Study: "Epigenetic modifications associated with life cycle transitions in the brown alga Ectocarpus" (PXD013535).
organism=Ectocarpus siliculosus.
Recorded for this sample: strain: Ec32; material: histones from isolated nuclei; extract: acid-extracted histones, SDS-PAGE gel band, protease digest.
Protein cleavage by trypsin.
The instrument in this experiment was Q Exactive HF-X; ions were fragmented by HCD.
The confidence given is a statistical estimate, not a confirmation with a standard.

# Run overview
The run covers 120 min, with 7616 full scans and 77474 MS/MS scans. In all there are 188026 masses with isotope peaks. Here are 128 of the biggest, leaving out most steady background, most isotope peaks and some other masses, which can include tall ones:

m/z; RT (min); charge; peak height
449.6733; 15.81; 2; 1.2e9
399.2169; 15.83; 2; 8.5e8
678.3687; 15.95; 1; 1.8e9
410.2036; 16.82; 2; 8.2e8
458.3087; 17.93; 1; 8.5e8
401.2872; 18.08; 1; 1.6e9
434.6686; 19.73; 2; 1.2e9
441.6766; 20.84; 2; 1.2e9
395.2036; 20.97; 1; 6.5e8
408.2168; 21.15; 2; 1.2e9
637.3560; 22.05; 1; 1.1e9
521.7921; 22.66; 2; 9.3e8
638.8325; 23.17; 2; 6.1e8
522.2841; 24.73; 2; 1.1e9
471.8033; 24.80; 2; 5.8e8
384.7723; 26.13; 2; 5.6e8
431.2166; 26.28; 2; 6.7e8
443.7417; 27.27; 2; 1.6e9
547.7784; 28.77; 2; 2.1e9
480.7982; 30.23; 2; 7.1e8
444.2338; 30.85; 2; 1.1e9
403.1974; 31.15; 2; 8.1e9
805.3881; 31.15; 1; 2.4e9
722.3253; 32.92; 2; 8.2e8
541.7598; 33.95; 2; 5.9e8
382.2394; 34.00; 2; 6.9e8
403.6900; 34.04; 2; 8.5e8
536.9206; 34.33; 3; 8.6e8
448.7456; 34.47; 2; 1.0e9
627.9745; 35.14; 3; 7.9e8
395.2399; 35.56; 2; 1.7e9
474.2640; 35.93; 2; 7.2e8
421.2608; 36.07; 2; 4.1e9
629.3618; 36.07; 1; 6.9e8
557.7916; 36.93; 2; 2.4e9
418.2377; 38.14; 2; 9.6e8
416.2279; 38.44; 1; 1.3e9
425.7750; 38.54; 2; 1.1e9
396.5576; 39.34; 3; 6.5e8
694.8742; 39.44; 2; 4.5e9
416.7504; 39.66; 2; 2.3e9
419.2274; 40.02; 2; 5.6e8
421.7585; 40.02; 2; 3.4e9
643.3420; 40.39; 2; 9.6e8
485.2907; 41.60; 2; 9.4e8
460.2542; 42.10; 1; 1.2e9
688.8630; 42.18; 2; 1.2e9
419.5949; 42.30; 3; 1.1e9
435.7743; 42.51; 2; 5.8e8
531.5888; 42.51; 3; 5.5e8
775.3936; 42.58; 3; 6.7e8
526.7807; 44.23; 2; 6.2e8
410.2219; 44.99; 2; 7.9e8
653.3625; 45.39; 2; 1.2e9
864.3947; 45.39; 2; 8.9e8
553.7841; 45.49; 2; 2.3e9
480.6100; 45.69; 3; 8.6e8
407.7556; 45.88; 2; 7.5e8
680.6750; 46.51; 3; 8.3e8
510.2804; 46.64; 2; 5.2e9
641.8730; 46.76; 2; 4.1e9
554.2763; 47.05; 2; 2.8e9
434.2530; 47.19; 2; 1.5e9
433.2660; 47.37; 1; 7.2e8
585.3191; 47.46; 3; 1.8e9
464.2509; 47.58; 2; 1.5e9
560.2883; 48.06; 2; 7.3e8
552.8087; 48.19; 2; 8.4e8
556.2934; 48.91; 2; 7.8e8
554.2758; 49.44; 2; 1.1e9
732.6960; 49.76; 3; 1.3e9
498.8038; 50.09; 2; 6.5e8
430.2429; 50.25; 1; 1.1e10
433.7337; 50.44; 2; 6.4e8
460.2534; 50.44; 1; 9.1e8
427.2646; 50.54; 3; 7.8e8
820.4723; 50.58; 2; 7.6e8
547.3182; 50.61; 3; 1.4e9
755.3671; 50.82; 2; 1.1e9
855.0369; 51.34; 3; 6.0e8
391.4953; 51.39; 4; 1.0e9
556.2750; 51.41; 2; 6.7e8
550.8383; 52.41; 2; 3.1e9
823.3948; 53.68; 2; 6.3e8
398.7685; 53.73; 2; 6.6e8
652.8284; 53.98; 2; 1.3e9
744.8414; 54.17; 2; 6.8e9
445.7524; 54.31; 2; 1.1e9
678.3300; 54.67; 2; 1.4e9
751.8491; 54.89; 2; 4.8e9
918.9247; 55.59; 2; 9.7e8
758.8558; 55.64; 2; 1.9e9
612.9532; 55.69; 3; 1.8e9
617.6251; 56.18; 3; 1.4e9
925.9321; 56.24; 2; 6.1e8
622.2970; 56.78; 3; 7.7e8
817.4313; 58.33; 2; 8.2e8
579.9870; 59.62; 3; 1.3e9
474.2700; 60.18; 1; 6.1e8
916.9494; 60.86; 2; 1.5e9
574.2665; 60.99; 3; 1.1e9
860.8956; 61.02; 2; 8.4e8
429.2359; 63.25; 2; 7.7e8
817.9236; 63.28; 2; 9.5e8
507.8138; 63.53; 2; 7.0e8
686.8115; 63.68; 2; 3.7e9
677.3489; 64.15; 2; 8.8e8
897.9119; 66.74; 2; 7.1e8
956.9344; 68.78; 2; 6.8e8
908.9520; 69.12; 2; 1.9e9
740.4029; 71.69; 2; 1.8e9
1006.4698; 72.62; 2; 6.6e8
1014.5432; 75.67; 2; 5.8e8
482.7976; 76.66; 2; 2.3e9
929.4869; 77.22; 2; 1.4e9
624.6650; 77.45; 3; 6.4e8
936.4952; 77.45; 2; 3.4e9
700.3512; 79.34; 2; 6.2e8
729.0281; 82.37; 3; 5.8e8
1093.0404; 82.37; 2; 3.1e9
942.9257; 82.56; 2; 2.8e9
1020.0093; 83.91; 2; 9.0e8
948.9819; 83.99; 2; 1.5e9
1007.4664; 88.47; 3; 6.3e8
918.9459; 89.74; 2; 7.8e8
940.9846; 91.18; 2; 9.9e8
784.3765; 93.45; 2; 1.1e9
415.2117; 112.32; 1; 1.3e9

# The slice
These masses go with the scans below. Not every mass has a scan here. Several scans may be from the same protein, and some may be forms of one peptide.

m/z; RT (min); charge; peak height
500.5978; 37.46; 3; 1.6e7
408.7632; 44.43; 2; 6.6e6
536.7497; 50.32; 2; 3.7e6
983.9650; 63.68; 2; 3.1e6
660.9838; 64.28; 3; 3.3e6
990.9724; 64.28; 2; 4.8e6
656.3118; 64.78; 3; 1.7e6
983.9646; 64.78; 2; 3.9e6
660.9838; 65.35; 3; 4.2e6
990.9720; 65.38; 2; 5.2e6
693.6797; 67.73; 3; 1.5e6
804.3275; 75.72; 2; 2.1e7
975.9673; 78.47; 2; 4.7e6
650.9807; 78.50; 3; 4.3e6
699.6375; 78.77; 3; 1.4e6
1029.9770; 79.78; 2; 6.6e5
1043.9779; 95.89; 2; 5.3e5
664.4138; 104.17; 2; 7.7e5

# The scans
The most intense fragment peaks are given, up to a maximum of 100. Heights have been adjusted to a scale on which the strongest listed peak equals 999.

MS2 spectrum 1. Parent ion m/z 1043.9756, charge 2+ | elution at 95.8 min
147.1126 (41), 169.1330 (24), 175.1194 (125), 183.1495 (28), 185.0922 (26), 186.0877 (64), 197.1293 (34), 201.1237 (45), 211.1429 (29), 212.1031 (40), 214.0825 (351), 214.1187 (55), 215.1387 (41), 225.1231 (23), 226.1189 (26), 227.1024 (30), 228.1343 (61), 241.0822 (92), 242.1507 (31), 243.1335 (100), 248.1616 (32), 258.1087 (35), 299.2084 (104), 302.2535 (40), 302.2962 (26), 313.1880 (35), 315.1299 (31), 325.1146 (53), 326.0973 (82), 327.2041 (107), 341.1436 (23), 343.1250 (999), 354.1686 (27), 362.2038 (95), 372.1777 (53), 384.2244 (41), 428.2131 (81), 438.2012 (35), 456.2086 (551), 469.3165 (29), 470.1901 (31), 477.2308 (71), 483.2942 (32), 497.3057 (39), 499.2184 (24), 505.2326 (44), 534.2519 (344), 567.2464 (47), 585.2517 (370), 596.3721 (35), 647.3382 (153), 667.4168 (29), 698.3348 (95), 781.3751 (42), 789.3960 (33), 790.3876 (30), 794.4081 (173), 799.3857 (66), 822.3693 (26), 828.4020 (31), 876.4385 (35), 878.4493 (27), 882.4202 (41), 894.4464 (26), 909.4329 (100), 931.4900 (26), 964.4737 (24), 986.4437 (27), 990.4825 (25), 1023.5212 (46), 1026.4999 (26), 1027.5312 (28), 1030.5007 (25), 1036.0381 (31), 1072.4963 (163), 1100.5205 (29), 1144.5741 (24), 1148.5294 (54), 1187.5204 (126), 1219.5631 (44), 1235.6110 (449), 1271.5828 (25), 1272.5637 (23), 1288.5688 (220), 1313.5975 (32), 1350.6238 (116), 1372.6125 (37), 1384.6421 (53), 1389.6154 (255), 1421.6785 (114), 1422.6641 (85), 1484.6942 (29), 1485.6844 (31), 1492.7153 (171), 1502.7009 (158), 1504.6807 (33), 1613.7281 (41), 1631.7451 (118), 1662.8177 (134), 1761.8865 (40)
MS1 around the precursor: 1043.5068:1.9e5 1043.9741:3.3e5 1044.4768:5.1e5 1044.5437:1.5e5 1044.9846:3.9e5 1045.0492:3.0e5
Fragment matches: 147.1126 (y1), 248.1616 (y2), 362.2038 (y3), 477.2308 (y4), 534.2519 (y5), 647.3382 (y6), 794.4081 (y7), 909.4329 (y8), 1072.4963 (y9), 1187.5204 (y10), 1288.5688 (y11), 1389.6154 (y12), 1502.7009 (y13), 1631.7451 (y14), 214.0825 (b2), 343.1250 (b3), 456.2086 (b4), 585.2517 (b5), 698.3348 (b6), 799.3857 (b7), 1484.6942 (y13-H2O), 1485.6844 (y13-NH3), 1613.7281 (y14-H2O), 325.1146 (b3-H2O), 326.0973 (b3-NH3), 438.2012 (b4-H2O), 567.2464 (b5-H2O), 781.3751 (b7-H2O), 882.4202 (b8-H2O), 186.0877 (a2), 315.1299 (a3), 428.2131 (a4), 197.1293 (internal LT-H2O), 215.1387 (internal LT), 225.1231 (internal EL-H2O), 243.1335 (internal EL), 258.1087 (internal QE), 354.1686 (internal ELE-H2O), 372.1777 (internal ELE)
Potential peptides: {"(fo)-GQELELTTDYDFLGDNTK": "90%"}

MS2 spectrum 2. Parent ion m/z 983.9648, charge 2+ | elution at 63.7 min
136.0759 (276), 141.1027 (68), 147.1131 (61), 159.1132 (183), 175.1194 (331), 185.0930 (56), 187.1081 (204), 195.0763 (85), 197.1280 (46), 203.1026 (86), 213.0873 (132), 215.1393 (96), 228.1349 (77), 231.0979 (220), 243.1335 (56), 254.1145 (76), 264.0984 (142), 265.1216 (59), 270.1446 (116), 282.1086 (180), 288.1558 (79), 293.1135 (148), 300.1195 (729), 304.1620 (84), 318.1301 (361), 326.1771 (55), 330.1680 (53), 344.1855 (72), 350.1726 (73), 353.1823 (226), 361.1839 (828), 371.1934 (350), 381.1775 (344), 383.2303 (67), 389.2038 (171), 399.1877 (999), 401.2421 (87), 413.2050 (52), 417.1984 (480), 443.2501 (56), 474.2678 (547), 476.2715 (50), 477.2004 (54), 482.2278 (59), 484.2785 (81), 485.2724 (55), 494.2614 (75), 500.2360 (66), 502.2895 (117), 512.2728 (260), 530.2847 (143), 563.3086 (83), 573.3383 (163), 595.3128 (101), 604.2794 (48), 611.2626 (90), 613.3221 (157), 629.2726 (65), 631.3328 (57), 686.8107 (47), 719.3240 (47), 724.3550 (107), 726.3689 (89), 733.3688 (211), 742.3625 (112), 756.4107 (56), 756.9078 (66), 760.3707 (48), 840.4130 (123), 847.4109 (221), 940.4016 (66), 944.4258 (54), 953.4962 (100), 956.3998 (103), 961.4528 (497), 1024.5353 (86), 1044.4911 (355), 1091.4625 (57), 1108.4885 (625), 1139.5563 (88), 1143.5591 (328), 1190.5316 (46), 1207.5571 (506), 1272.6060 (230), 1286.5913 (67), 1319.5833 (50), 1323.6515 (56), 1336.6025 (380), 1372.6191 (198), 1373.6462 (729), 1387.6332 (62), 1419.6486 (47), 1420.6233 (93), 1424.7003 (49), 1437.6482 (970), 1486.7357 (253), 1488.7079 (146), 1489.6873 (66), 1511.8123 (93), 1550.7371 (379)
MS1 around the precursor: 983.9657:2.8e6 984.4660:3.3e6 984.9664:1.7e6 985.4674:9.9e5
Fragment matches: 175.1194 (y1), 304.1620 (y2), 361.1839 (y3), 474.2678 (y4), 573.3383 (y5), 733.3688 (y6), 847.4109 (y7), 961.4528 (y8), 1108.4885 (y9), 1207.5571 (y10), 604.2794 (y10++), 1336.6025 (y11), 1437.6482 (y12), 719.3240 (y12++), 1550.7371 (y13), 231.0979 (b2), 318.1301 (b3), 417.1984 (b4), 530.2847 (b5), 631.3328 (b6), 760.3707 (b7), 944.4258 (y8-NH3), 1044.4911 (y9-CH4SO), 1091.4625 (y9-NH3), 1143.5591 (y10-CH4SO), 1190.5316 (y10-NH3), 1272.6060 (y11-CH4SO), 1319.5833 (y11-NH3), 1373.6462 (y12-CH4SO), 1419.6486 (y12-H2O), 1420.6233 (y12-NH3), 1486.7357 (y13-CH4SO), 213.0873 (b2-H2O), 300.1195 (b3-H2O), 399.1877 (b4-H2O), 512.2728 (b5-H2O), 613.3221 (b6-H2O), 742.3625 (b7-H2O), 203.1026 (a2), 389.2038 (a4), 502.2895 (a5), 159.1132 (internal SV-CO), 187.1081 (internal SV), 197.1280 (internal IT-H2O), 215.1393 (internal IT), 270.1446 (internal TSV-H2O), 288.1558 (internal TSV), 330.1680 (internal TEV), 401.2421 (internal TSVI), 443.2501 (internal VITE), 477.2004 (internal TEVM(ox))
Potential peptides: {"ETSVITEVM(ox)NNC(cam)VLGER": "99%"}

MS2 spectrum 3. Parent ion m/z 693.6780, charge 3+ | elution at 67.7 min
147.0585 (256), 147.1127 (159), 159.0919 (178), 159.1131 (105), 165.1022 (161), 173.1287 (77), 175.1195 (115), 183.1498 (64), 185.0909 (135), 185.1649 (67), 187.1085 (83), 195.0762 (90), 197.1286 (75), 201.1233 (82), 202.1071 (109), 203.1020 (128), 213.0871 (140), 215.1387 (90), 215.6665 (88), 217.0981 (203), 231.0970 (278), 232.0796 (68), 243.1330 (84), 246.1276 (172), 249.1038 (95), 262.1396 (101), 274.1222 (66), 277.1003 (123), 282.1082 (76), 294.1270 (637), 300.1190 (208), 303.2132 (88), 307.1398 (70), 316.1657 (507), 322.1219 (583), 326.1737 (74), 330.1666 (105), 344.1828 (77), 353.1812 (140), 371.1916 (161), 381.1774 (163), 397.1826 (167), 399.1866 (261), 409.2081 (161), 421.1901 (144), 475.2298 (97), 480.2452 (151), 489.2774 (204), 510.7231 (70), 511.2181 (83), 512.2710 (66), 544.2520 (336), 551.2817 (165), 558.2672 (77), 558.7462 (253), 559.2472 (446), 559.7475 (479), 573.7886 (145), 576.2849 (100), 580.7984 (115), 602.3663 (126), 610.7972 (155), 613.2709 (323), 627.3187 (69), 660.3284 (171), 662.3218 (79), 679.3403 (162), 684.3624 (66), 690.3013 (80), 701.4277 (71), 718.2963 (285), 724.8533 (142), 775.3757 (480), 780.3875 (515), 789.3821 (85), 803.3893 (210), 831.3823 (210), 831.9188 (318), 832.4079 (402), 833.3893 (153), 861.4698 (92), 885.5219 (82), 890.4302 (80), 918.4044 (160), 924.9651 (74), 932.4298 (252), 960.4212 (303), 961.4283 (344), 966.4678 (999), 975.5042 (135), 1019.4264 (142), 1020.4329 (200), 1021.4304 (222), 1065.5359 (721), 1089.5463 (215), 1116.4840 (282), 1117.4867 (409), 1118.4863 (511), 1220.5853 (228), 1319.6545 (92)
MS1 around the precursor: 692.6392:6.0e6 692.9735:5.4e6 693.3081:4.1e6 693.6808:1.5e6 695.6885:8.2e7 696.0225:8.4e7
Against scan 2, the neutral mass is about 112.10 Da heavier. The peaks in common include scan 2's b2. Moved by the same mass, divided by the ion's charge: scan 2's y9 to 1220.5853 (y10 here), y10 to 1319.6545 (y11 here), y10++ to 660.3284 (y11++ here), y12++ to 775.3757 (y13++ here).
Fragment matches: 147.1127 (y1), 303.2132 (y2), 489.2774 (y4), 602.3663 (y5), 701.4277 (y6), 975.5042 (y8), 1089.5463 (y9), 1220.5853 (y10), 610.7972 (y10++), 1319.6545 (y11), 660.3284 (y11++), 724.8533 (y12++), 775.3757 (y13++), 831.9188 (y14++), 924.9651 (y16++), 231.0970 (b2), 213.0871 (b2-H2O), 300.1190 (b3-H2O), 399.1866 (b4-H2O), 512.2710 (b5-H2O), 203.1020 (a2)
Potential peptides: {"ETSVITEVMNNC(cam)VLGERK": "99%"}

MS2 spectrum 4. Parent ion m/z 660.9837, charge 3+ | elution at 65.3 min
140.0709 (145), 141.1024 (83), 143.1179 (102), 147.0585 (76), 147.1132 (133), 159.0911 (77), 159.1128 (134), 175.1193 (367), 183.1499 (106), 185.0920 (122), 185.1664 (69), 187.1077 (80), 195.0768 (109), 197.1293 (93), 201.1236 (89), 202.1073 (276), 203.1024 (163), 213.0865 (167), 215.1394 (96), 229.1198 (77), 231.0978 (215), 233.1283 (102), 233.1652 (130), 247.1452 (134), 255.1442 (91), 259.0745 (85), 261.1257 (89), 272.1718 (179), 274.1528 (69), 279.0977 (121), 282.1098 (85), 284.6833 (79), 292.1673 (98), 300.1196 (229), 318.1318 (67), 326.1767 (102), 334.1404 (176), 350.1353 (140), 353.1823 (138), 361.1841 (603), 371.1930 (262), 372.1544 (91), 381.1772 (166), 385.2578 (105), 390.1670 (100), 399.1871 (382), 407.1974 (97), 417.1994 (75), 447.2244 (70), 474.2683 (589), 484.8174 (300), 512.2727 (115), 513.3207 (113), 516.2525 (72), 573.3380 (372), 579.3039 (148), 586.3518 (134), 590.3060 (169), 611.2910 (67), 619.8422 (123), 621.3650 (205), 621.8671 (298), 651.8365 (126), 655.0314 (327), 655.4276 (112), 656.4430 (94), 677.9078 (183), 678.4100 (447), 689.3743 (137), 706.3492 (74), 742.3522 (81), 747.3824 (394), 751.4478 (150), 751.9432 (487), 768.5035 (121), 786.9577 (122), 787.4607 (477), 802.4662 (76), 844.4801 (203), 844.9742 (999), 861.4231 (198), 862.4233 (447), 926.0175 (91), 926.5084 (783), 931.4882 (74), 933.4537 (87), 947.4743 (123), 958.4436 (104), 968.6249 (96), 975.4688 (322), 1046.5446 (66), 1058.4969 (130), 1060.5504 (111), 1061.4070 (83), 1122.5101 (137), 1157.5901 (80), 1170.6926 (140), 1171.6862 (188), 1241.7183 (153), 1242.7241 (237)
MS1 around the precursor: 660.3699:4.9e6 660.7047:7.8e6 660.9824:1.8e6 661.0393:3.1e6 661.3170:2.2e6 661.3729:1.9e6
Against scan 2, this peptide measures about 14.01 Da heavier. The peaks in common include that scan's b2, b3, b4, y1, y3, y4 and y5. Shifted by that mass, divided by the ion's charge: scan 2's y6 to 747.3824, y7 to 861.4231, y8 to 975.4688, y9 to 1122.5101, y10++ to 611.2910.
Fragment matches: 175.1193 (y1), 361.1841 (y3), 474.2683 (y4), 573.3380 (y5), 747.3824 (y6), 861.4231 (y7), 975.4688 (y8), 1122.5101 (y9), 611.2910 (y10++), 231.0978 (b2), 318.1318 (b3), 417.1994 (b4), 958.4436 (y8-NH3), 213.0865 (b2-H2O), 300.1196 (b3-H2O), 399.1871 (b4-H2O), 512.2727 (b5-H2O), 203.1024 (a2)
Potential peptides: {"ETSVITEVM(ox)NNC(pam)VLGER": "90%"}

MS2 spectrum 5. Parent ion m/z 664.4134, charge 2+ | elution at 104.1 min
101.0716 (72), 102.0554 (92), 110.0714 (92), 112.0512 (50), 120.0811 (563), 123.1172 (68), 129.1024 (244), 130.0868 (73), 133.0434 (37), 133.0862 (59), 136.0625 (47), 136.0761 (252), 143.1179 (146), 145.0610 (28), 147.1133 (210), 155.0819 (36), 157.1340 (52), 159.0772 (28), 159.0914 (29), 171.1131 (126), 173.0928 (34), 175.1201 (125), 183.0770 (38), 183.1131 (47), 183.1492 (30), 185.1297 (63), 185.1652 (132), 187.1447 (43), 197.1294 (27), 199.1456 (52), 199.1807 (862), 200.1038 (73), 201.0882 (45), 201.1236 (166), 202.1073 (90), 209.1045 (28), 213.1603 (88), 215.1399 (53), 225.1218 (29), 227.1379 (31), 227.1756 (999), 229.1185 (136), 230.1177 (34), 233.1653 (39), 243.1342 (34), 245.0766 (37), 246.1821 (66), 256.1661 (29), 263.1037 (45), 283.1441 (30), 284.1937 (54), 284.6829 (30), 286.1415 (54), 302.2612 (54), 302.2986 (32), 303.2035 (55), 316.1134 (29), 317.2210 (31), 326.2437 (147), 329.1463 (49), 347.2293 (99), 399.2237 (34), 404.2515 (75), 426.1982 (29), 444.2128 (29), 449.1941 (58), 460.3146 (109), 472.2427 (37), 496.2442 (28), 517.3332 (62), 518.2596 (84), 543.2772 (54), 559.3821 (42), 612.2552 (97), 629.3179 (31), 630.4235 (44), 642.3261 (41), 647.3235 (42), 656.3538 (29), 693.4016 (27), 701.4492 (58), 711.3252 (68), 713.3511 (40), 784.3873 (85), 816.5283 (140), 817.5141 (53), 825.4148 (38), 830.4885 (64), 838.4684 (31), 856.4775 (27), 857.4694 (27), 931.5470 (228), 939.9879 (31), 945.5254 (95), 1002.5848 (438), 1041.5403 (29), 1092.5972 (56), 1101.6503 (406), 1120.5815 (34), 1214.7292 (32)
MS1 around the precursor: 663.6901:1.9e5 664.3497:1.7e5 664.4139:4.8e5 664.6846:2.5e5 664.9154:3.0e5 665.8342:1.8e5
Fragment matches: 147.1133 (y1), 246.1821 (y2), 347.2293 (y3), 460.3146 (y4), 559.3821 (y5), 816.5283 (y8), 931.5470 (y9), 1002.5848 (y10), 1101.6503 (y11), 1214.7292 (y12), 227.1756 (b2), 326.2437 (b3), 656.3538 (b7), 129.1024 (y1-H2O), 130.0868 (y1-NH3), 199.1807 (a2), 143.1179 (internal VA-CO), 145.0610 (internal GS), 171.1131 (internal VA), 183.1131 (internal SL-H2O), 185.1652 (internal LV-CO), 187.1447 (internal LT-CO), 197.1294 (internal LT-H2O), 201.1236 (internal SL), 213.1603 (internal LV), 215.1399 (internal LT), 286.1415 (internal VAD), 399.2237 (internal LVAD)
Potential peptides: {"ILVADGSLVLTVK": "99%"}
Probably mixed in: AQEAELAALFDEALLTGVK, charge 3, m/z 663.69; its peaks: 200.1038 (b2), 303.2035 (y3), 329.1463 (b3), 404.2515 (y4), 517.3332 (y5), 630.4235 (y6), 713.3511 (b7), 784.3873 (b8), 945.5254 (y9), 1092.5972 (y10)

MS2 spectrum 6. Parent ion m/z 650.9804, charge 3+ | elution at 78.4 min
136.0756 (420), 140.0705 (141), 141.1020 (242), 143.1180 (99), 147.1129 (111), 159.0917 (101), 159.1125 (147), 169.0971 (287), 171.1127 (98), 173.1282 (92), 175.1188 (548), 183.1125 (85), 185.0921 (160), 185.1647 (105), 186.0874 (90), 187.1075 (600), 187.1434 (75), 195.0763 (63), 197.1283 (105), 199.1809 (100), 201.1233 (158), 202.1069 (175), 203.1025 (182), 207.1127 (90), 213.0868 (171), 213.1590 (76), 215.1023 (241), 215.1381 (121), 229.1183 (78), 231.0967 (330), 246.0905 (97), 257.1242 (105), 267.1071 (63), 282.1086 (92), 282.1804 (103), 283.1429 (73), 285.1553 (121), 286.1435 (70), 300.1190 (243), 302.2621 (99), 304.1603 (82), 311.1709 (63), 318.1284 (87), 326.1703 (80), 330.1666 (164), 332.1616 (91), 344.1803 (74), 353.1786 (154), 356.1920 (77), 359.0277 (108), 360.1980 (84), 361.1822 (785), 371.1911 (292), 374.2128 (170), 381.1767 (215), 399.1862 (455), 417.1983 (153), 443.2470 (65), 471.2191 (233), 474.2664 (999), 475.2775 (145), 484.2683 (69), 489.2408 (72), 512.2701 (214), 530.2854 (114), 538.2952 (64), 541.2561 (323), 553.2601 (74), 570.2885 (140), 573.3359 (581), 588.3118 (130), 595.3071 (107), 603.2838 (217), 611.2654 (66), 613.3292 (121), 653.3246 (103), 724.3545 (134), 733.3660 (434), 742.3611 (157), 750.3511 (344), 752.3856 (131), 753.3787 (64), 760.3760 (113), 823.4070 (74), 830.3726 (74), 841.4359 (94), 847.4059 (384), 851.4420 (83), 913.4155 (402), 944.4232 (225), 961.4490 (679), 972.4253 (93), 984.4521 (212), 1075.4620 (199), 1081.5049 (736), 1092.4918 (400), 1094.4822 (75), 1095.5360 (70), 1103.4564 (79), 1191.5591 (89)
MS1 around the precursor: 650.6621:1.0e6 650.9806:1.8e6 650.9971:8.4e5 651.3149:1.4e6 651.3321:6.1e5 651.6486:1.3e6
Compared with scan 2, the neutral mass is about 16.00 Da lighter. Shared peaks include that scan's y1, y2, y3, y4, y5, y6, y7 and y8. Moved by the same mass: scan 2's y9 to 1092.4918, y10 to 1191.5591.
Fragment matches: 175.1188 (y1), 304.1603 (y2), 361.1822 (y3), 474.2664 (y4), 573.3359 (y5), 733.3660 (y6), 847.4059 (y7), 961.4490 (y8), 1092.4918 (y9), 1191.5591 (y10), 231.0967 (b2), 318.1284 (b3), 417.1983 (b4), 530.2854 (b5), 760.3760 (b7), 830.3726 (y7-NH3), 944.4232 (y8-NH3), 1075.4620 (y9-NH3), 213.0868 (b2-H2O), 300.1190 (b3-H2O), 399.1862 (b4-H2O), 512.2701 (b5-H2O), 742.3611 (b7-H2O), 841.4359 (b8-H2O), 203.1025 (a2), 143.1180 (internal LG-CO), 159.1125 (internal SV-CO), 169.0971 (internal SV-H2O), 171.1127 (internal LG), 185.1647 (internal VI-CO), 187.1075 (internal SV), 187.1434 (internal IT-CO), 197.1283 (internal IT-H2O), 201.1233 (internal EV-CO), 213.1590 (internal VI), 215.1381 (internal IT), 229.1183 (internal EV), 246.0905 (internal MN), 326.1703 (internal ITE-H2O), 330.1666 (internal TEV), 344.1803 (internal ITE), 443.2470 (internal VITE)
Potential peptides: {"ETSVITEVMNNC(cam)VLGER": "99%"}
Probably mixed in: DVANAVVTVPAYFNDAQR, charge 3, m/z 650.66; its peaks: 215.1023 (b2), 374.2128 (y3), 471.2191 (b5), 489.2408 (y4), 570.2885 (b6), 603.2838 (y5), 750.3511 (y6), 913.4155 (y7), 984.4521 (y8), 1081.5049 (y9)

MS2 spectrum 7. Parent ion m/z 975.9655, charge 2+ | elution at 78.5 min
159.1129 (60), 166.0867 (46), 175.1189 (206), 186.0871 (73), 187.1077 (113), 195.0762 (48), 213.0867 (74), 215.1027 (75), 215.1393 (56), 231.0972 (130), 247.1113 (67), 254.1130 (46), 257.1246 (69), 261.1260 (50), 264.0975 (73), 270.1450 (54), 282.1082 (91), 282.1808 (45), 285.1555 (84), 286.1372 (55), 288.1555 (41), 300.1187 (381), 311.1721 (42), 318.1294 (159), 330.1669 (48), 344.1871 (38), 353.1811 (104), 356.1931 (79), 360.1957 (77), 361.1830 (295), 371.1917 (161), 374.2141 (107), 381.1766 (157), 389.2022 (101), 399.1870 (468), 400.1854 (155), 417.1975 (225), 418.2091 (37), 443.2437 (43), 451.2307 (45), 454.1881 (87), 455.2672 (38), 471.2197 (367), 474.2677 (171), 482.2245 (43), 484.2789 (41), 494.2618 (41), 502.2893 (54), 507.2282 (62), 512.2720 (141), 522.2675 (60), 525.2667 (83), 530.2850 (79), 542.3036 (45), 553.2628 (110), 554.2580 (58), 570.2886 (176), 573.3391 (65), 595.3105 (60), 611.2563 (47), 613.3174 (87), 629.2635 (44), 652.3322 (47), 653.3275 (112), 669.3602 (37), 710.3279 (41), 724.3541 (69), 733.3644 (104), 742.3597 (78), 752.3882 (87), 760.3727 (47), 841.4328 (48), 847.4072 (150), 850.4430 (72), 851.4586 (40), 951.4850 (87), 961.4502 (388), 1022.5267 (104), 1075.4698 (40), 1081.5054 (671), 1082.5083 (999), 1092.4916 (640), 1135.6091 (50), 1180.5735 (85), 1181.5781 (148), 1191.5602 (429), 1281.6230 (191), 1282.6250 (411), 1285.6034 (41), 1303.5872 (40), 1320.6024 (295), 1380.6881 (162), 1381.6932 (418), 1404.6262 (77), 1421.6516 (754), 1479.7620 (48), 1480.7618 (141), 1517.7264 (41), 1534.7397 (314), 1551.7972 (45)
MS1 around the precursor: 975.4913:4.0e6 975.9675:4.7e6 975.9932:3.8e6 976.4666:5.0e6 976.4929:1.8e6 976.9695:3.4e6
Same neutral mass as scan 6, at another charge and at about the same time. The peaks in common include scan 6's y3, y4, y5, y6, y7, y8, y9 and y10.
Fragment matches: 175.1189 (y1), 361.1830 (y3), 474.2677 (y4), 573.3391 (y5), 733.3644 (y6), 847.4072 (y7), 961.4502 (y8), 1092.4916 (y9), 1191.5602 (y10), 1320.6024 (y11), 1421.6516 (y12), 1534.7397 (y13), 231.0972 (b2), 318.1294 (b3), 417.1975 (b4), 530.2850 (b5), 760.3727 (b7), 1075.4698 (y9-NH3), 1303.5872 (y11-NH3), 1404.6262 (y12-NH3), 213.0867 (b2-H2O), 300.1187 (b3-H2O), 399.1870 (b4-H2O), 512.2720 (b5-H2O), 613.3174 (b6-H2O), 742.3597 (b7-H2O), 841.4328 (b8-H2O), 389.2022 (a4), 502.2893 (a5), 159.1129 (internal SV-CO), 187.1077 (internal SV), 215.1393 (internal IT), 270.1450 (internal TSV-H2O), 288.1555 (internal TSV), 330.1669 (internal TEV)
Potential peptides: {"ETSVITEVMNNC(cam)VLGER": "99%"}
Probably mixed in: DVANAVVTVPAYFNDAQR, charge 2, m/z 975.49; its peaks: 215.1027 (b2), 286.1372 (b3), 374.2141 (y3), 400.1854 (b4), 471.2197 (b5), 570.2886 (b6), 669.3602 (b7), 1081.5054 (y9), 1180.5735 (y10), 1281.6230 (y11), 1380.6881 (y12), 1479.7620 (y13)

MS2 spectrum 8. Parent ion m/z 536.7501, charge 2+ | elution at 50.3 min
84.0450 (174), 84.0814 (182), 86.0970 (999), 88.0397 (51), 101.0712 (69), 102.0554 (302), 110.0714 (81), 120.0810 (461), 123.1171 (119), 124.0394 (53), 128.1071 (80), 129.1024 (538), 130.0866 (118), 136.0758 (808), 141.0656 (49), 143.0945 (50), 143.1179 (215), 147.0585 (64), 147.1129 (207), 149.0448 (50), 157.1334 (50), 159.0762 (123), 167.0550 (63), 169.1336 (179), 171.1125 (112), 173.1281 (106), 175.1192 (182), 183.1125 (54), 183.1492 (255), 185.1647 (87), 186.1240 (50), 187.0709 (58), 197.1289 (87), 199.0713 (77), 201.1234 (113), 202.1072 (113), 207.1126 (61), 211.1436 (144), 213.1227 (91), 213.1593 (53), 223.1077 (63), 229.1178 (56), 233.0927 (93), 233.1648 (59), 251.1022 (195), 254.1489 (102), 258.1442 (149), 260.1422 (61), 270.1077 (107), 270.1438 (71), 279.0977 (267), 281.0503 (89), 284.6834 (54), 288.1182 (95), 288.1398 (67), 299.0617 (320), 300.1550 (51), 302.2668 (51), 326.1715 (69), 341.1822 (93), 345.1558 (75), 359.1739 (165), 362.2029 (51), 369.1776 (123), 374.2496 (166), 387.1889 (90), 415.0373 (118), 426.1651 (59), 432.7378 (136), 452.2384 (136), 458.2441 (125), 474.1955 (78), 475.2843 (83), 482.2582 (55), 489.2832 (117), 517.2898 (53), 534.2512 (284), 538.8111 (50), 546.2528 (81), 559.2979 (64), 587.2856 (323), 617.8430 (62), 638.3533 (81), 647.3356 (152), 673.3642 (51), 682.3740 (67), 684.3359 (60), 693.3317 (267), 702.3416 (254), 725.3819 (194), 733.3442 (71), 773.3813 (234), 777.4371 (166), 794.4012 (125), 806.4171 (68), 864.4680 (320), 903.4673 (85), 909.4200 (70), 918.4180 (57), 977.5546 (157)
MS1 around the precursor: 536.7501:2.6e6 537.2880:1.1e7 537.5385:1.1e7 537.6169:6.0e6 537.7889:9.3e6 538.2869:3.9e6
Compared with scan 1, this peptide measures about 1014.45 Da lighter. The peaks in common include that scan's y1, y3, y5, y6 and y7.
Fragment matches: 147.1129 (y1), 362.2029 (y3), 534.2512 (y5), 647.3356 (y6), 794.4012 (y7), 279.0977 (b2), 426.1651 (b3), 129.1024 (y1-H2O), 130.0866 (y1-NH3), 251.1022 (a2), 84.0814 (immonium K-NH3), 86.0970 (immonium L/I), 88.0397 (immonium D), 120.0810 (immonium F), 136.0758 (immonium Y)
Potential peptides: {"YDFLGDNTK": "90%"}

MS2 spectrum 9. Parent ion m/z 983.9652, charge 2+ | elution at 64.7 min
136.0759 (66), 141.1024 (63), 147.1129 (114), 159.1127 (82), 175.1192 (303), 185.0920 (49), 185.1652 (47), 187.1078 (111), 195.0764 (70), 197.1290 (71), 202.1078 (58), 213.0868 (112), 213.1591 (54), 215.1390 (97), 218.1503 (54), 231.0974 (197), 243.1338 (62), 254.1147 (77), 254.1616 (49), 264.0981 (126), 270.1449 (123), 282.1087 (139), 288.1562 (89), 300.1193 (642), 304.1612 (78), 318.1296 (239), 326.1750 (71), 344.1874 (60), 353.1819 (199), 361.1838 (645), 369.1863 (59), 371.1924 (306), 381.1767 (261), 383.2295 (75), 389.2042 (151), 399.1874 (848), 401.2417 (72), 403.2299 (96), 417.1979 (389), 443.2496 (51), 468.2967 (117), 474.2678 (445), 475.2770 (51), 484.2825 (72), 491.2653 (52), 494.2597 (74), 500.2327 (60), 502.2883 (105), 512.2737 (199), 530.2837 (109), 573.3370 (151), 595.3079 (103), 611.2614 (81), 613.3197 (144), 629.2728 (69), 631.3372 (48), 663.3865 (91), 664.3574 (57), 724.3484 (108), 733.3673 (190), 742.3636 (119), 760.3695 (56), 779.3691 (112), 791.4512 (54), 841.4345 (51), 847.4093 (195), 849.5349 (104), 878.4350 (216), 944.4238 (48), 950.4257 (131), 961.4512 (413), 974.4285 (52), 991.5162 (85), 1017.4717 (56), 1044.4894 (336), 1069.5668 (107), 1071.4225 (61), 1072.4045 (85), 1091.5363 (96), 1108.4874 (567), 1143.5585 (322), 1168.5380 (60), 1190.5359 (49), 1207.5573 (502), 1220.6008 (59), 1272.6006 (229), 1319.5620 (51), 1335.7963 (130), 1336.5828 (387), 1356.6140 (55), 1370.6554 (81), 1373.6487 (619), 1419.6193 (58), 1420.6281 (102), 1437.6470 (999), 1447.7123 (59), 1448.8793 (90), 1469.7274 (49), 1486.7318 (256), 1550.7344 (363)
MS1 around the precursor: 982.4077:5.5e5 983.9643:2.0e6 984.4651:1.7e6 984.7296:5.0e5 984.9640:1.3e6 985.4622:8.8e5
Same precursor as scan 2. Shared peaks include that scan's y5, y6, y7, y8, y9, y10, y12 and y13.
Fragment matches: 175.1192 (y1), 304.1612 (y2), 361.1838 (y3), 474.2678 (y4), 573.3370 (y5), 733.3673 (y6), 847.4093 (y7), 961.4512 (y8), 1108.4874 (y9), 1207.5573 (y10), 1437.6470 (y12), 1550.7344 (y13), 231.0974 (b2), 318.1296 (b3), 417.1979 (b4), 530.2837 (b5), 760.3695 (b7), 944.4238 (y8-NH3), 1044.4894 (y9-CH4SO), 1143.5585 (y10-CH4SO), 1190.5359 (y10-NH3), 1272.6006 (y11-CH4SO), 1319.5620 (y11-NH3), 1373.6487 (y12-CH4SO), 1420.6281 (y12-NH3), 1486.7318 (y13-CH4SO), 213.0868 (b2-H2O), 300.1193 (b3-H2O), 399.1874 (b4-H2O), 512.2737 (b5-H2O), 613.3197 (b6-H2O), 742.3636 (b7-H2O), 841.4345 (b8-H2O), 389.2042 (a4), 502.2883 (a5), 159.1127 (internal SV-CO), 185.1652 (internal VI-CO), 187.1078 (internal SV), 197.1290 (internal IT-H2O), 213.1591 (internal VI), 215.1390 (internal IT), 270.1449 (internal TSV-H2O), 288.1562 (internal TSV), 401.2417 (internal TSVI), 443.2496 (internal VITE)
Potential peptides: {"ETSVITEVM(ox)NNC(cam)VLGER": "99%"}

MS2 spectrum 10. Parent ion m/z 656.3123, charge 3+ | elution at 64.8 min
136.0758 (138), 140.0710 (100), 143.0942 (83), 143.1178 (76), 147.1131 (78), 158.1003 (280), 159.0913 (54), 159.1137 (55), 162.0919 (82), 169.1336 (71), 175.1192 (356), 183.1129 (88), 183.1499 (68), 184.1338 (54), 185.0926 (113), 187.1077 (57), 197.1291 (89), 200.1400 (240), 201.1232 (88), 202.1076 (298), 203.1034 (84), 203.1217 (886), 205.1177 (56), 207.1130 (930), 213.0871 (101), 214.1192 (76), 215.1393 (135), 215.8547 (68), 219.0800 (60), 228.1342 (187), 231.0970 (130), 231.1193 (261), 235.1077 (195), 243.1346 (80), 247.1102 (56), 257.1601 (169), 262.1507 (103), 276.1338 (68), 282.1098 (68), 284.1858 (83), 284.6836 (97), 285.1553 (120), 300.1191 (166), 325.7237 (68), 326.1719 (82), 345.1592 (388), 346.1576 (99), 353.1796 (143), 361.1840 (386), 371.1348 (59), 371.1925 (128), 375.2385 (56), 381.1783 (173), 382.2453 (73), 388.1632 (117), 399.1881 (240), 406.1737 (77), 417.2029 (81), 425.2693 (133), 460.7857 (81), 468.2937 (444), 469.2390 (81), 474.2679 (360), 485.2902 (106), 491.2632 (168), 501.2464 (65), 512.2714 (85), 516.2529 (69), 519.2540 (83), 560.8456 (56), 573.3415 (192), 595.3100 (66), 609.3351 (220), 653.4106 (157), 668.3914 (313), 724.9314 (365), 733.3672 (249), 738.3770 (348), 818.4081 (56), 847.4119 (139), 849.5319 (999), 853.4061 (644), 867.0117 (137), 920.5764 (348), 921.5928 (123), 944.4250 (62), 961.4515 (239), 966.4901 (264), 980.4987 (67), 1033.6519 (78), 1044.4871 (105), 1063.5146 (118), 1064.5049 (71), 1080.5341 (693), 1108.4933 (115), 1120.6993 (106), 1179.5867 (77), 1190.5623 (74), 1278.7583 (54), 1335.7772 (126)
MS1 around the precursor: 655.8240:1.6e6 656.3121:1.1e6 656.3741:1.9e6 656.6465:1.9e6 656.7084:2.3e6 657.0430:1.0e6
The same neutral mass as scan 2, in a different charge state. Shared peaks include scan 2's y1, y3, y4, y5, y6, y7, y8 and y9.
Fragment matches: 175.1192 (y1), 361.1840 (y3), 474.2679 (y4), 573.3415 (y5), 733.3672 (y6), 847.4119 (y7), 961.4515 (y8), 1108.4933 (y9), 231.0970 (b2), 417.2029 (b4), 944.4250 (y8-NH3), 1044.4871 (y9-CH4SO), 213.0871 (b2-H2O), 300.1191 (b3-H2O), 399.1881 (b4-H2O), 512.2714 (b5-H2O), 203.1034 (a2)
Potential peptides: {"ETSVITEVM(ox)NNC(cam)VLGER": "99%"}
Probably mixed in: SFGGGILGGTSLAPVGKPPVR, charge 3, m/z 656.37; its peaks: 235.1077 (b2), 406.1737 (b5), 468.2937 (y4), 519.2540 (b6), 653.4106 (y6), 849.5319 (y8), 1033.6519 (y10), 1278.7583 (y13), 1335.7772 (y14)

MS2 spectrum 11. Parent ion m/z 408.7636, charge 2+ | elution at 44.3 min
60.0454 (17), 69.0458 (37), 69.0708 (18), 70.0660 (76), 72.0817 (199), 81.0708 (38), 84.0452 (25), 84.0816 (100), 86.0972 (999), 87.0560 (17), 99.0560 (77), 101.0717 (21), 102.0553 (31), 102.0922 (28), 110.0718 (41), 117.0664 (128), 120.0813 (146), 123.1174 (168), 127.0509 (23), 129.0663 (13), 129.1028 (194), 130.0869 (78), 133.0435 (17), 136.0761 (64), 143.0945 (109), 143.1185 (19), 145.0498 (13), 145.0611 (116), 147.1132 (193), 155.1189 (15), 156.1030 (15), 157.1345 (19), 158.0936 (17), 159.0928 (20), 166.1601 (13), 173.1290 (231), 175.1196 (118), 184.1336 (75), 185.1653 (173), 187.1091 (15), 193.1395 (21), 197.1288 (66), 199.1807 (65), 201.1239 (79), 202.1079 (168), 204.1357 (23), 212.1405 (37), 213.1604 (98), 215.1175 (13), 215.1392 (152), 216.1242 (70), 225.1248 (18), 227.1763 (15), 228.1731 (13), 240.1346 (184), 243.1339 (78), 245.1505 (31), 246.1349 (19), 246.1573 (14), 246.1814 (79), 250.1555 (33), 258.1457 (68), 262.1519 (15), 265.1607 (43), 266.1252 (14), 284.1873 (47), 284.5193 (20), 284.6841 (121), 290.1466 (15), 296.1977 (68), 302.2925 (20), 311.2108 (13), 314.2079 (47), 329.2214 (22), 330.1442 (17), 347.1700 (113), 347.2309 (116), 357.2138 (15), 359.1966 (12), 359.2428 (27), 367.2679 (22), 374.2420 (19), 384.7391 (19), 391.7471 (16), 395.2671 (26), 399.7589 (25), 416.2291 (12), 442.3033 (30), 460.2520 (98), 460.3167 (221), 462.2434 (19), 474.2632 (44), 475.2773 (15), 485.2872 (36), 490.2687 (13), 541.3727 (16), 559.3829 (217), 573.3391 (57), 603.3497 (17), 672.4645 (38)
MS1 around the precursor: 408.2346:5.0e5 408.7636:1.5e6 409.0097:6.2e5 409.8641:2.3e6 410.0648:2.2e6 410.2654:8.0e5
Compared with scan 5, the neutral mass is about 511.30 Da lighter. Recurring here: scan 5's y1, y2, y3, y4 and y5.
Fragment matches: 147.1132 (y1), 246.1814 (y2), 347.2309 (y3), 460.3167 (y4), 559.3829 (y5), 672.4645 (y6), 145.0611 (b2), 258.1457 (b3), 357.2138 (b4), 129.1028 (y1-H2O), 130.0869 (y1-NH3), 228.1731 (y2-H2O), 329.2214 (y3-H2O), 442.3033 (y4-H2O), 541.3727 (y5-H2O), 127.0509 (b2-H2O), 240.1346 (b3-H2O), 117.0664 (a2), 399.7589 (precursor-H2O++), 173.1290 (internal SL-CO), 185.1653 (internal LV-CO), 197.1288 (internal LT-H2O), 201.1239 (internal SL), 213.1604 (internal LV), 215.1392 (internal LT), 296.1977 (internal VLT-H2O), 314.2079 (internal VLT), 60.0454 (immonium S), 72.0817 (immonium V), 84.0816 (immonium K-NH3), 86.0972 (immonium L/I)
Potential peptides: {"GSLVLTVK": "99%"}

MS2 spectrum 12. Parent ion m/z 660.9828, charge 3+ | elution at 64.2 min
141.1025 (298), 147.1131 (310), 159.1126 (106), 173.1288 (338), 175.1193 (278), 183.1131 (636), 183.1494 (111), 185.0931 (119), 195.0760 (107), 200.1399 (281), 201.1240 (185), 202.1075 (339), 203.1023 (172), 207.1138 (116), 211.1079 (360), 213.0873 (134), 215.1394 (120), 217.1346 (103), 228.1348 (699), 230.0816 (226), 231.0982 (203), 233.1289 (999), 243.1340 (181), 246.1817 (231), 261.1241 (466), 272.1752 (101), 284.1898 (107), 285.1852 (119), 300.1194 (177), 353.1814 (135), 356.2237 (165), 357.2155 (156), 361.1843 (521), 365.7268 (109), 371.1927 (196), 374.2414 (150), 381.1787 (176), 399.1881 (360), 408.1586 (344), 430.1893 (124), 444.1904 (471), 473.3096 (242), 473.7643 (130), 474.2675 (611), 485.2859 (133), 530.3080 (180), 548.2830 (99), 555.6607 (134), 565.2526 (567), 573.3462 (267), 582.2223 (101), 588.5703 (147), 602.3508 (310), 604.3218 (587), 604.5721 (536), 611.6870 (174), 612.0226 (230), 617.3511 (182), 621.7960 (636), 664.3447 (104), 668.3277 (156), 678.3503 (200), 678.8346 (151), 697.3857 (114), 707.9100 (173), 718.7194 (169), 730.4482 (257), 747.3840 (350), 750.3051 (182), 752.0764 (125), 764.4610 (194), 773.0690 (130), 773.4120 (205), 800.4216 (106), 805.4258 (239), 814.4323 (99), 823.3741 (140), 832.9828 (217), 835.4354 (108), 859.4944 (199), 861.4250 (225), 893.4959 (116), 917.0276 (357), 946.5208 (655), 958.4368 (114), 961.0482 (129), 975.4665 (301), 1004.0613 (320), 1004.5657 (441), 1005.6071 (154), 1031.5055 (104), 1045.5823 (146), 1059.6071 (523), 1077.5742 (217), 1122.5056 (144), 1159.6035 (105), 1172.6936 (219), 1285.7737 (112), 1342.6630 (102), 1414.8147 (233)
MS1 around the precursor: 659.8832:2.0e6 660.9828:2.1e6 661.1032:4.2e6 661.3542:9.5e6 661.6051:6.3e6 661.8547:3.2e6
Same precursor as scan 4. The peaks in common include that scan's b2, y1, y3, y4, y6, y7, y8 and y9.
Fragment matches: 175.1193 (y1), 361.1843 (y3), 474.2675 (y4), 747.3840 (y6), 861.4250 (y7), 975.4665 (y8), 1122.5056 (y9), 231.0982 (b2), 958.4368 (y8-NH3), 213.0873 (b2-H2O), 300.1194 (b3-H2O), 399.1881 (b4-H2O), 203.1023 (a2)
Potential peptides: {"ETSVITEVM(ox)NNC(pam)VLGER": "75%"}

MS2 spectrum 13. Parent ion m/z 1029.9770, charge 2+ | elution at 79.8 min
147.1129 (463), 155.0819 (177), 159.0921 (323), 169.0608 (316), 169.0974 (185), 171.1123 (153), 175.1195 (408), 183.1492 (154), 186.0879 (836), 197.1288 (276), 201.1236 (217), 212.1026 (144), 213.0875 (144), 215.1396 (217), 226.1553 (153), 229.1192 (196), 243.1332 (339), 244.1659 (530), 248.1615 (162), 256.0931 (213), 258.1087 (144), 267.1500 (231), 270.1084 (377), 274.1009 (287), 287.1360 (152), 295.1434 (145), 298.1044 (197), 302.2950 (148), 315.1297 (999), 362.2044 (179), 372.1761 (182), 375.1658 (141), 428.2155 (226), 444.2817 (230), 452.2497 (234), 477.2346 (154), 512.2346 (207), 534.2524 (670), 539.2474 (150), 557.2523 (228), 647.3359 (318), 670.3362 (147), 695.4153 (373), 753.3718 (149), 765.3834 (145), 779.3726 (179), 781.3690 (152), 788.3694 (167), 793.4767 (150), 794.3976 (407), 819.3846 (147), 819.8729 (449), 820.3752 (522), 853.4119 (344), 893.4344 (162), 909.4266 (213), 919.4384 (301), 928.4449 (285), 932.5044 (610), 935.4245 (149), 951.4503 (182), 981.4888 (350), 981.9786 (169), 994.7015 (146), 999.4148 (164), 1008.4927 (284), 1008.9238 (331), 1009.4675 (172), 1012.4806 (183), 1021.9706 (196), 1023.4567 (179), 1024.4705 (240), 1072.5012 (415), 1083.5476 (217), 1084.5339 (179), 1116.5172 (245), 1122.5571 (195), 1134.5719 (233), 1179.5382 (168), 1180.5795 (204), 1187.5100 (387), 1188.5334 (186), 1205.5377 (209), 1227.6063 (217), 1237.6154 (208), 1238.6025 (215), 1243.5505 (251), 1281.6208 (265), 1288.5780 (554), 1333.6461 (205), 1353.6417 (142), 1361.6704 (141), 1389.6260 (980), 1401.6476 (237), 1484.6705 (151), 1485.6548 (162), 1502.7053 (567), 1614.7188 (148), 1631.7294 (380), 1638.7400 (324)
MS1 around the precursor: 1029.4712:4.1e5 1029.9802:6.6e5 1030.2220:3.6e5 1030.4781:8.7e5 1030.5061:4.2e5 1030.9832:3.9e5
Against scan 1, this peptide measures about 28.00 Da lighter. The peaks in common include scan 1's y7, y8, y9, y10, y11, y12, y13 and y14. Shifted by that mass: that scan's b2 to 186.0879, b3 to 315.1297, b4 to 428.2155, b5 to 557.2523, b6 to 670.3362.
Fragment matches: 147.1129 (y1), 248.1615 (y2), 362.2044 (y3), 477.2346 (y4), 534.2524 (y5), 647.3359 (y6), 794.3976 (y7), 909.4266 (y8), 1072.5012 (y9), 1187.5100 (y10), 1288.5780 (y11), 1389.6260 (y12), 1502.7053 (y13), 1631.7294 (y14), 186.0879 (b2), 315.1297 (b3), 428.2155 (b4), 557.2523 (b5), 670.3362 (b6), 1484.6705 (y13-H2O), 1485.6548 (y13-NH3), 1614.7188 (y14-NH3), 928.4449 (y16-H2O++), 169.0608 (b2-NH3), 298.1044 (b3-NH3), 539.2474 (b5-H2O), 753.3718 (b7-H2O), 287.1360 (a3), 372.1761 (internal ELE)
Potential peptides: {"GQELELTTDYDFLGDNTK": "99%"}

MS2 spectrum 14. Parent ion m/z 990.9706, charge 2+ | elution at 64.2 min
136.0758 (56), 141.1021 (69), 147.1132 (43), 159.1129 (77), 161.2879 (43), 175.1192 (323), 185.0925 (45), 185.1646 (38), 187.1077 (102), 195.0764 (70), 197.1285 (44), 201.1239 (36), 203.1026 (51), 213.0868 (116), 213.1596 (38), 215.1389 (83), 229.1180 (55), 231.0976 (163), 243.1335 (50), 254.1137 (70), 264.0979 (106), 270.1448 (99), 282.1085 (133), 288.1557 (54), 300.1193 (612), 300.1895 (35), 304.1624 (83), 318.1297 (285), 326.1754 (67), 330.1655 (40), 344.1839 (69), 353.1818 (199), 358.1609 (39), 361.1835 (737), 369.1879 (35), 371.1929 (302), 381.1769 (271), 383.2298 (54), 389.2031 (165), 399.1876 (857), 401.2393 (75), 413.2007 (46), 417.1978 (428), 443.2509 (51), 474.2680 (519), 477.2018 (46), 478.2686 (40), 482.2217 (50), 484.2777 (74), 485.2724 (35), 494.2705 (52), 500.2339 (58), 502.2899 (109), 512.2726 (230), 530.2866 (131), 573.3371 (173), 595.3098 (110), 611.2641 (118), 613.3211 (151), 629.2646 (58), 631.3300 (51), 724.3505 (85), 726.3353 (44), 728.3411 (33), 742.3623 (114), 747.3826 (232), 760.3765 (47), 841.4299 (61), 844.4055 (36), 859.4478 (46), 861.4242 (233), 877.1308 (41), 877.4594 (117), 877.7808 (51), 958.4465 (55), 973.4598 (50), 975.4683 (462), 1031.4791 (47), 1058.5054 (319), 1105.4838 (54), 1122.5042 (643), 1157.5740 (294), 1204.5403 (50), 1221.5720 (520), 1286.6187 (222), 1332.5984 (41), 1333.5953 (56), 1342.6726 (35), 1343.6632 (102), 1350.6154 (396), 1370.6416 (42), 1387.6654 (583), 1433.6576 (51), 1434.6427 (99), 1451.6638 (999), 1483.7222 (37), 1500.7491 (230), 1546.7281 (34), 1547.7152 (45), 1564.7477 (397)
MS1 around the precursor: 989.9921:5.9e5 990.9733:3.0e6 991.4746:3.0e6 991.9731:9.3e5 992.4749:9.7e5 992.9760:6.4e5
Same neutral mass as scan 4, in a different charge state. Recurring here: that scan's y1, y3, y4, y5, y6, y7, y8 and y9.
Fragment matches: 175.1192 (y1), 304.1624 (y2), 361.1835 (y3), 474.2680 (y4), 573.3371 (y5), 747.3826 (y6), 861.4242 (y7), 975.4683 (y8), 1122.5042 (y9), 1221.5720 (y10), 1350.6154 (y11), 1451.6638 (y12), 726.3353 (y12++), 1564.7477 (y13), 231.0976 (b2), 318.1297 (b3), 417.1978 (b4), 530.2866 (b5), 631.3300 (b6), 760.3765 (b7), 859.4478 (b8), 844.4055 (y7-NH3), 958.4465 (y8-NH3), 1058.5054 (y9-CH4SO), 1105.4838 (y9-NH3), 1157.5740 (y10-CH4SO), 1204.5403 (y10-NH3), 1286.6187 (y11-CH4SO), 1332.5984 (y11-H2O), 1333.5953 (y11-NH3), 1387.6654 (y12-CH4SO), 1433.6576 (y12-H2O), 1434.6427 (y12-NH3), 1500.7491 (y13-CH4SO), 1546.7281 (y13-H2O), 1547.7152 (y13-NH3), 213.0868 (b2-H2O), 300.1193 (b3-H2O), 399.1876 (b4-H2O), 512.2726 (b5-H2O), 613.3211 (b6-H2O), 742.3623 (b7-H2O), 841.4299 (b8-H2O), 203.1026 (a2), 389.2031 (a4), 502.2899 (a5), 159.1129 (internal SV-CO), 185.1646 (internal VI-CO), 187.1077 (internal SV), 197.1285 (internal IT-H2O), 201.1239 (internal EV-CO), 213.1596 (internal VI), 215.1389 (internal IT), 229.1180 (internal EV), 270.1448 (internal TSV-H2O), 288.1557 (internal TSV), 300.1895 (internal SVI), 330.1655 (internal TEV), 344.1839 (internal ITE), 401.2393 (internal TSVI), 443.2509 (internal VITE), 477.2018 (internal TEVM(ox))
Potential peptides: {"ETSVITEVM(ox)NNC(pam)VLGER": "90%"}

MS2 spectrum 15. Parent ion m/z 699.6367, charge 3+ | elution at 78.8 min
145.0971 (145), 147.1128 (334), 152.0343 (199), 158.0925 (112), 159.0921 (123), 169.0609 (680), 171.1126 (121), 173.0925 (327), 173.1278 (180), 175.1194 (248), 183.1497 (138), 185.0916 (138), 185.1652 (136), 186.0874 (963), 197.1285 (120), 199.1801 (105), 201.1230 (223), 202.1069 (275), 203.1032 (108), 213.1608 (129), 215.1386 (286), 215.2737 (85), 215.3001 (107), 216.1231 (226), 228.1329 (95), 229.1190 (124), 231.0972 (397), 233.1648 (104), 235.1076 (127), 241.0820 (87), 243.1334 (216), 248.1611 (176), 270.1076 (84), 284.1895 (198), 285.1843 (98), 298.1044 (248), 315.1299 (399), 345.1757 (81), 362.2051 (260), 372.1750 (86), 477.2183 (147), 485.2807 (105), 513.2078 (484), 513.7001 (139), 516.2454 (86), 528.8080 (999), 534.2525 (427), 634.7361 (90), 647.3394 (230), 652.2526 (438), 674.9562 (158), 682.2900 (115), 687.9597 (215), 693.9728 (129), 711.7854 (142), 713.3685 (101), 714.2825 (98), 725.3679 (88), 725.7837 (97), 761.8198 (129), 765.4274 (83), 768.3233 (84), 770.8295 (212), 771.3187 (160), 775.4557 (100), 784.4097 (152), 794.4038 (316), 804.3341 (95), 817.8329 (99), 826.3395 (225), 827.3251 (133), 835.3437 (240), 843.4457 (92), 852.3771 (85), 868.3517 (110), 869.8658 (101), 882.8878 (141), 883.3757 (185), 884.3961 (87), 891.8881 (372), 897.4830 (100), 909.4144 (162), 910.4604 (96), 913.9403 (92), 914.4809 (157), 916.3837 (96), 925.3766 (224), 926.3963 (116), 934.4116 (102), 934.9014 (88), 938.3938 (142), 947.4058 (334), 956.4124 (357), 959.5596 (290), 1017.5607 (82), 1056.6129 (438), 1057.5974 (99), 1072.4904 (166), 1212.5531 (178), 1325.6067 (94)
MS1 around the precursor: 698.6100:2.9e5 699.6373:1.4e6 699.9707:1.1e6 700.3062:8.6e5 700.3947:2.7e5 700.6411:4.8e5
Relative to scan 13, the neutral mass is about 37.95 Da heavier. The peaks in common include that scan's b3, y1, y2, y3, y5, y6, y7 and y9.
Fragment matches: 147.1128 (y1), 248.1611 (y2), 362.2051 (y3), 534.2525 (y5), 647.3394 (y6), 794.4038 (y7), 1072.4904 (y9), 714.2825 (y12++), 770.8295 (y13++), 835.3437 (y14++), 891.8881 (y15++), 956.4124 (y16++), 186.0874 (b2), 315.1299 (b3), 345.1757 (y3-NH3), 173.0925 (y3-NH3++), 516.2454 (y5-H2O), 761.8198 (y13-H2O++), 826.3395 (y14-H2O++), 882.8878 (y15-H2O++), 883.3757 (y15-NH3++), 947.4058 (y16-H2O++), 169.0609 (b2-NH3), 298.1044 (b3-NH3), 158.0925 (a2), 693.9728 (precursor-NH3+++), 372.1750 (internal ELE)
Potential peptides: {"GQELELTTDYDFLGDNTK, carrying a calcium ion in place of two protons (+37.947 Da) at an undetermined site": "90%"}

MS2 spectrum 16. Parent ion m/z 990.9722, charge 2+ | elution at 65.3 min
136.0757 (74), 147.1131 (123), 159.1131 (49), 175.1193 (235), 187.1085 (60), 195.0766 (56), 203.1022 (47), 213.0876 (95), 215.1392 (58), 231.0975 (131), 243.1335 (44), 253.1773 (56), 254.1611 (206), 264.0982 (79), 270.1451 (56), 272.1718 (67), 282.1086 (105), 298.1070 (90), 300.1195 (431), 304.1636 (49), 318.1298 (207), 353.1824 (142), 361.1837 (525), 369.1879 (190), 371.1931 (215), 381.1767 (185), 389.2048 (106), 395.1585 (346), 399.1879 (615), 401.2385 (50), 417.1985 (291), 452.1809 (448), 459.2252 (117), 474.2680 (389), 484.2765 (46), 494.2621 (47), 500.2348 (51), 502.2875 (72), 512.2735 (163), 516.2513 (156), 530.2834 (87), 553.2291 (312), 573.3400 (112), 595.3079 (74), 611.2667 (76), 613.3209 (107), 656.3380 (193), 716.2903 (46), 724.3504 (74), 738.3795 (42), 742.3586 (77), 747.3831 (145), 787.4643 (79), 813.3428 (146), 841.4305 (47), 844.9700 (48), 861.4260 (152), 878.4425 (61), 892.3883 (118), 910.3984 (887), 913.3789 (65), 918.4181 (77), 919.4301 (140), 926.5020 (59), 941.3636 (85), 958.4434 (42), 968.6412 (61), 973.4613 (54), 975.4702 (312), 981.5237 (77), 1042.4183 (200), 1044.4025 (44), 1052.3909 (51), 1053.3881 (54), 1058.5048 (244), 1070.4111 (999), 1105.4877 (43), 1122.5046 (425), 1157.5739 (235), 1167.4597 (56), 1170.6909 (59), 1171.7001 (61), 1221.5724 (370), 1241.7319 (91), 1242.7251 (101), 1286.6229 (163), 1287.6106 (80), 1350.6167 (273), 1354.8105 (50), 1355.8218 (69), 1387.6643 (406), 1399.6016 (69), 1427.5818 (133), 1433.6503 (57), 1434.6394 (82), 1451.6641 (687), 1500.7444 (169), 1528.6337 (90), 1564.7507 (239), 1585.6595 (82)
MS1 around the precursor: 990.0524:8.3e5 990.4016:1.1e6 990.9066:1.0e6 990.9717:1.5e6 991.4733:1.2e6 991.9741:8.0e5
The same neutral mass as scan 4, in a different charge state and at about the same time. Shared peaks include that scan's y1, y3, y4, y5, y6, y7, y8 and y9.
Fragment matches: 175.1193 (y1), 304.1636 (y2), 361.1837 (y3), 474.2680 (y4), 573.3400 (y5), 747.3831 (y6), 861.4260 (y7), 975.4702 (y8), 1122.5046 (y9), 1221.5724 (y10), 1350.6167 (y11), 1451.6641 (y12), 1564.7507 (y13), 231.0975 (b2), 318.1298 (b3), 417.1985 (b4), 530.2834 (b5), 958.4434 (y8-NH3), 1058.5048 (y9-CH4SO), 1105.4877 (y9-NH3), 1157.5739 (y10-CH4SO), 1286.6229 (y11-CH4SO), 1387.6643 (y12-CH4SO), 1433.6503 (y12-H2O), 1434.6394 (y12-NH3), 1500.7444 (y13-CH4SO), 213.0876 (b2-H2O), 300.1195 (b3-H2O), 399.1879 (b4-H2O), 512.2735 (b5-H2O), 613.3209 (b6-H2O), 742.3586 (b7-H2O), 841.4305 (b8-H2O), 203.1022 (a2), 389.2048 (a4), 502.2875 (a5), 159.1131 (internal SV-CO), 187.1085 (internal SV), 215.1392 (internal IT), 401.2385 (internal TSVI)
Potential peptides: {"ETSVITEVM(ox)NNC(pam)VLGER": "90%"}

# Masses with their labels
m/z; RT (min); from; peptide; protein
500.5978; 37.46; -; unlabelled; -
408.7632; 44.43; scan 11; GSLVLTVK; Pyruvate kinase (D7FYR2)
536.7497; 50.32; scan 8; YDFLGDNTK; Pyruvate kinase (D7FYR2)
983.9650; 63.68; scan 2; ETSVITEVM(ox)NNC(cam)VLGER; Pyruvate kinase (D7FYR2)
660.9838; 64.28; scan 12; ETSVITEVM(ox)NNC(pam)VLGER (uncertain); Pyruvate kinase (D7FYR2), if the peptide is right
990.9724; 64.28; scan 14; ETSVITEVM(ox)NNC(pam)VLGER; Pyruvate kinase (D7FYR2)
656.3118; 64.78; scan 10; ETSVITEVM(ox)NNC(cam)VLGER; Pyruvate kinase (D7FYR2)
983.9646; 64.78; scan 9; ETSVITEVM(ox)NNC(cam)VLGER; Pyruvate kinase (D7FYR2)
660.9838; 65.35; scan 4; ETSVITEVM(ox)NNC(pam)VLGER; Pyruvate kinase (D7FYR2)
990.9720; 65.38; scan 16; ETSVITEVM(ox)NNC(pam)VLGER; Pyruvate kinase (D7FYR2)
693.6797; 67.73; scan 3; ETSVITEVMNNC(cam)VLGERK; Pyruvate kinase (D7FYR2)
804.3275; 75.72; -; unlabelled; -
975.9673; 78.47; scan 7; ETSVITEVMNNC(cam)VLGER; Pyruvate kinase (D7FYR2)
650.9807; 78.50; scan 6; ETSVITEVMNNC(cam)VLGER; Pyruvate kinase (D7FYR2)
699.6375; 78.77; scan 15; GQELELTTDYDFLGDNTK + a calcium ion in place of two protons (+37.947 Da) (site open); Pyruvate kinase (D7FYR2)
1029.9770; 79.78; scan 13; GQELELTTDYDFLGDNTK; Pyruvate kinase (D7FYR2)
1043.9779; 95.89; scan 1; (fo)-GQELELTTDYDFLGDNTK; Pyruvate kinase (D7FYR2)
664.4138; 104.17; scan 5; ILVADGSLVLTVK; Pyruvate kinase (D7FYR2)

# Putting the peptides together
- Scans 1, 2, 3, 4, 5, 6, 7, 8, 9, 10, 11, 13, 14, 15 and 16: 6 peptides of Pyruvate kinase (Esi_0349_0012, D7FYR2). These scans cover residues 111-128, 146-158 and 162-179 of its 504 residues. Scan 12 may belong here too.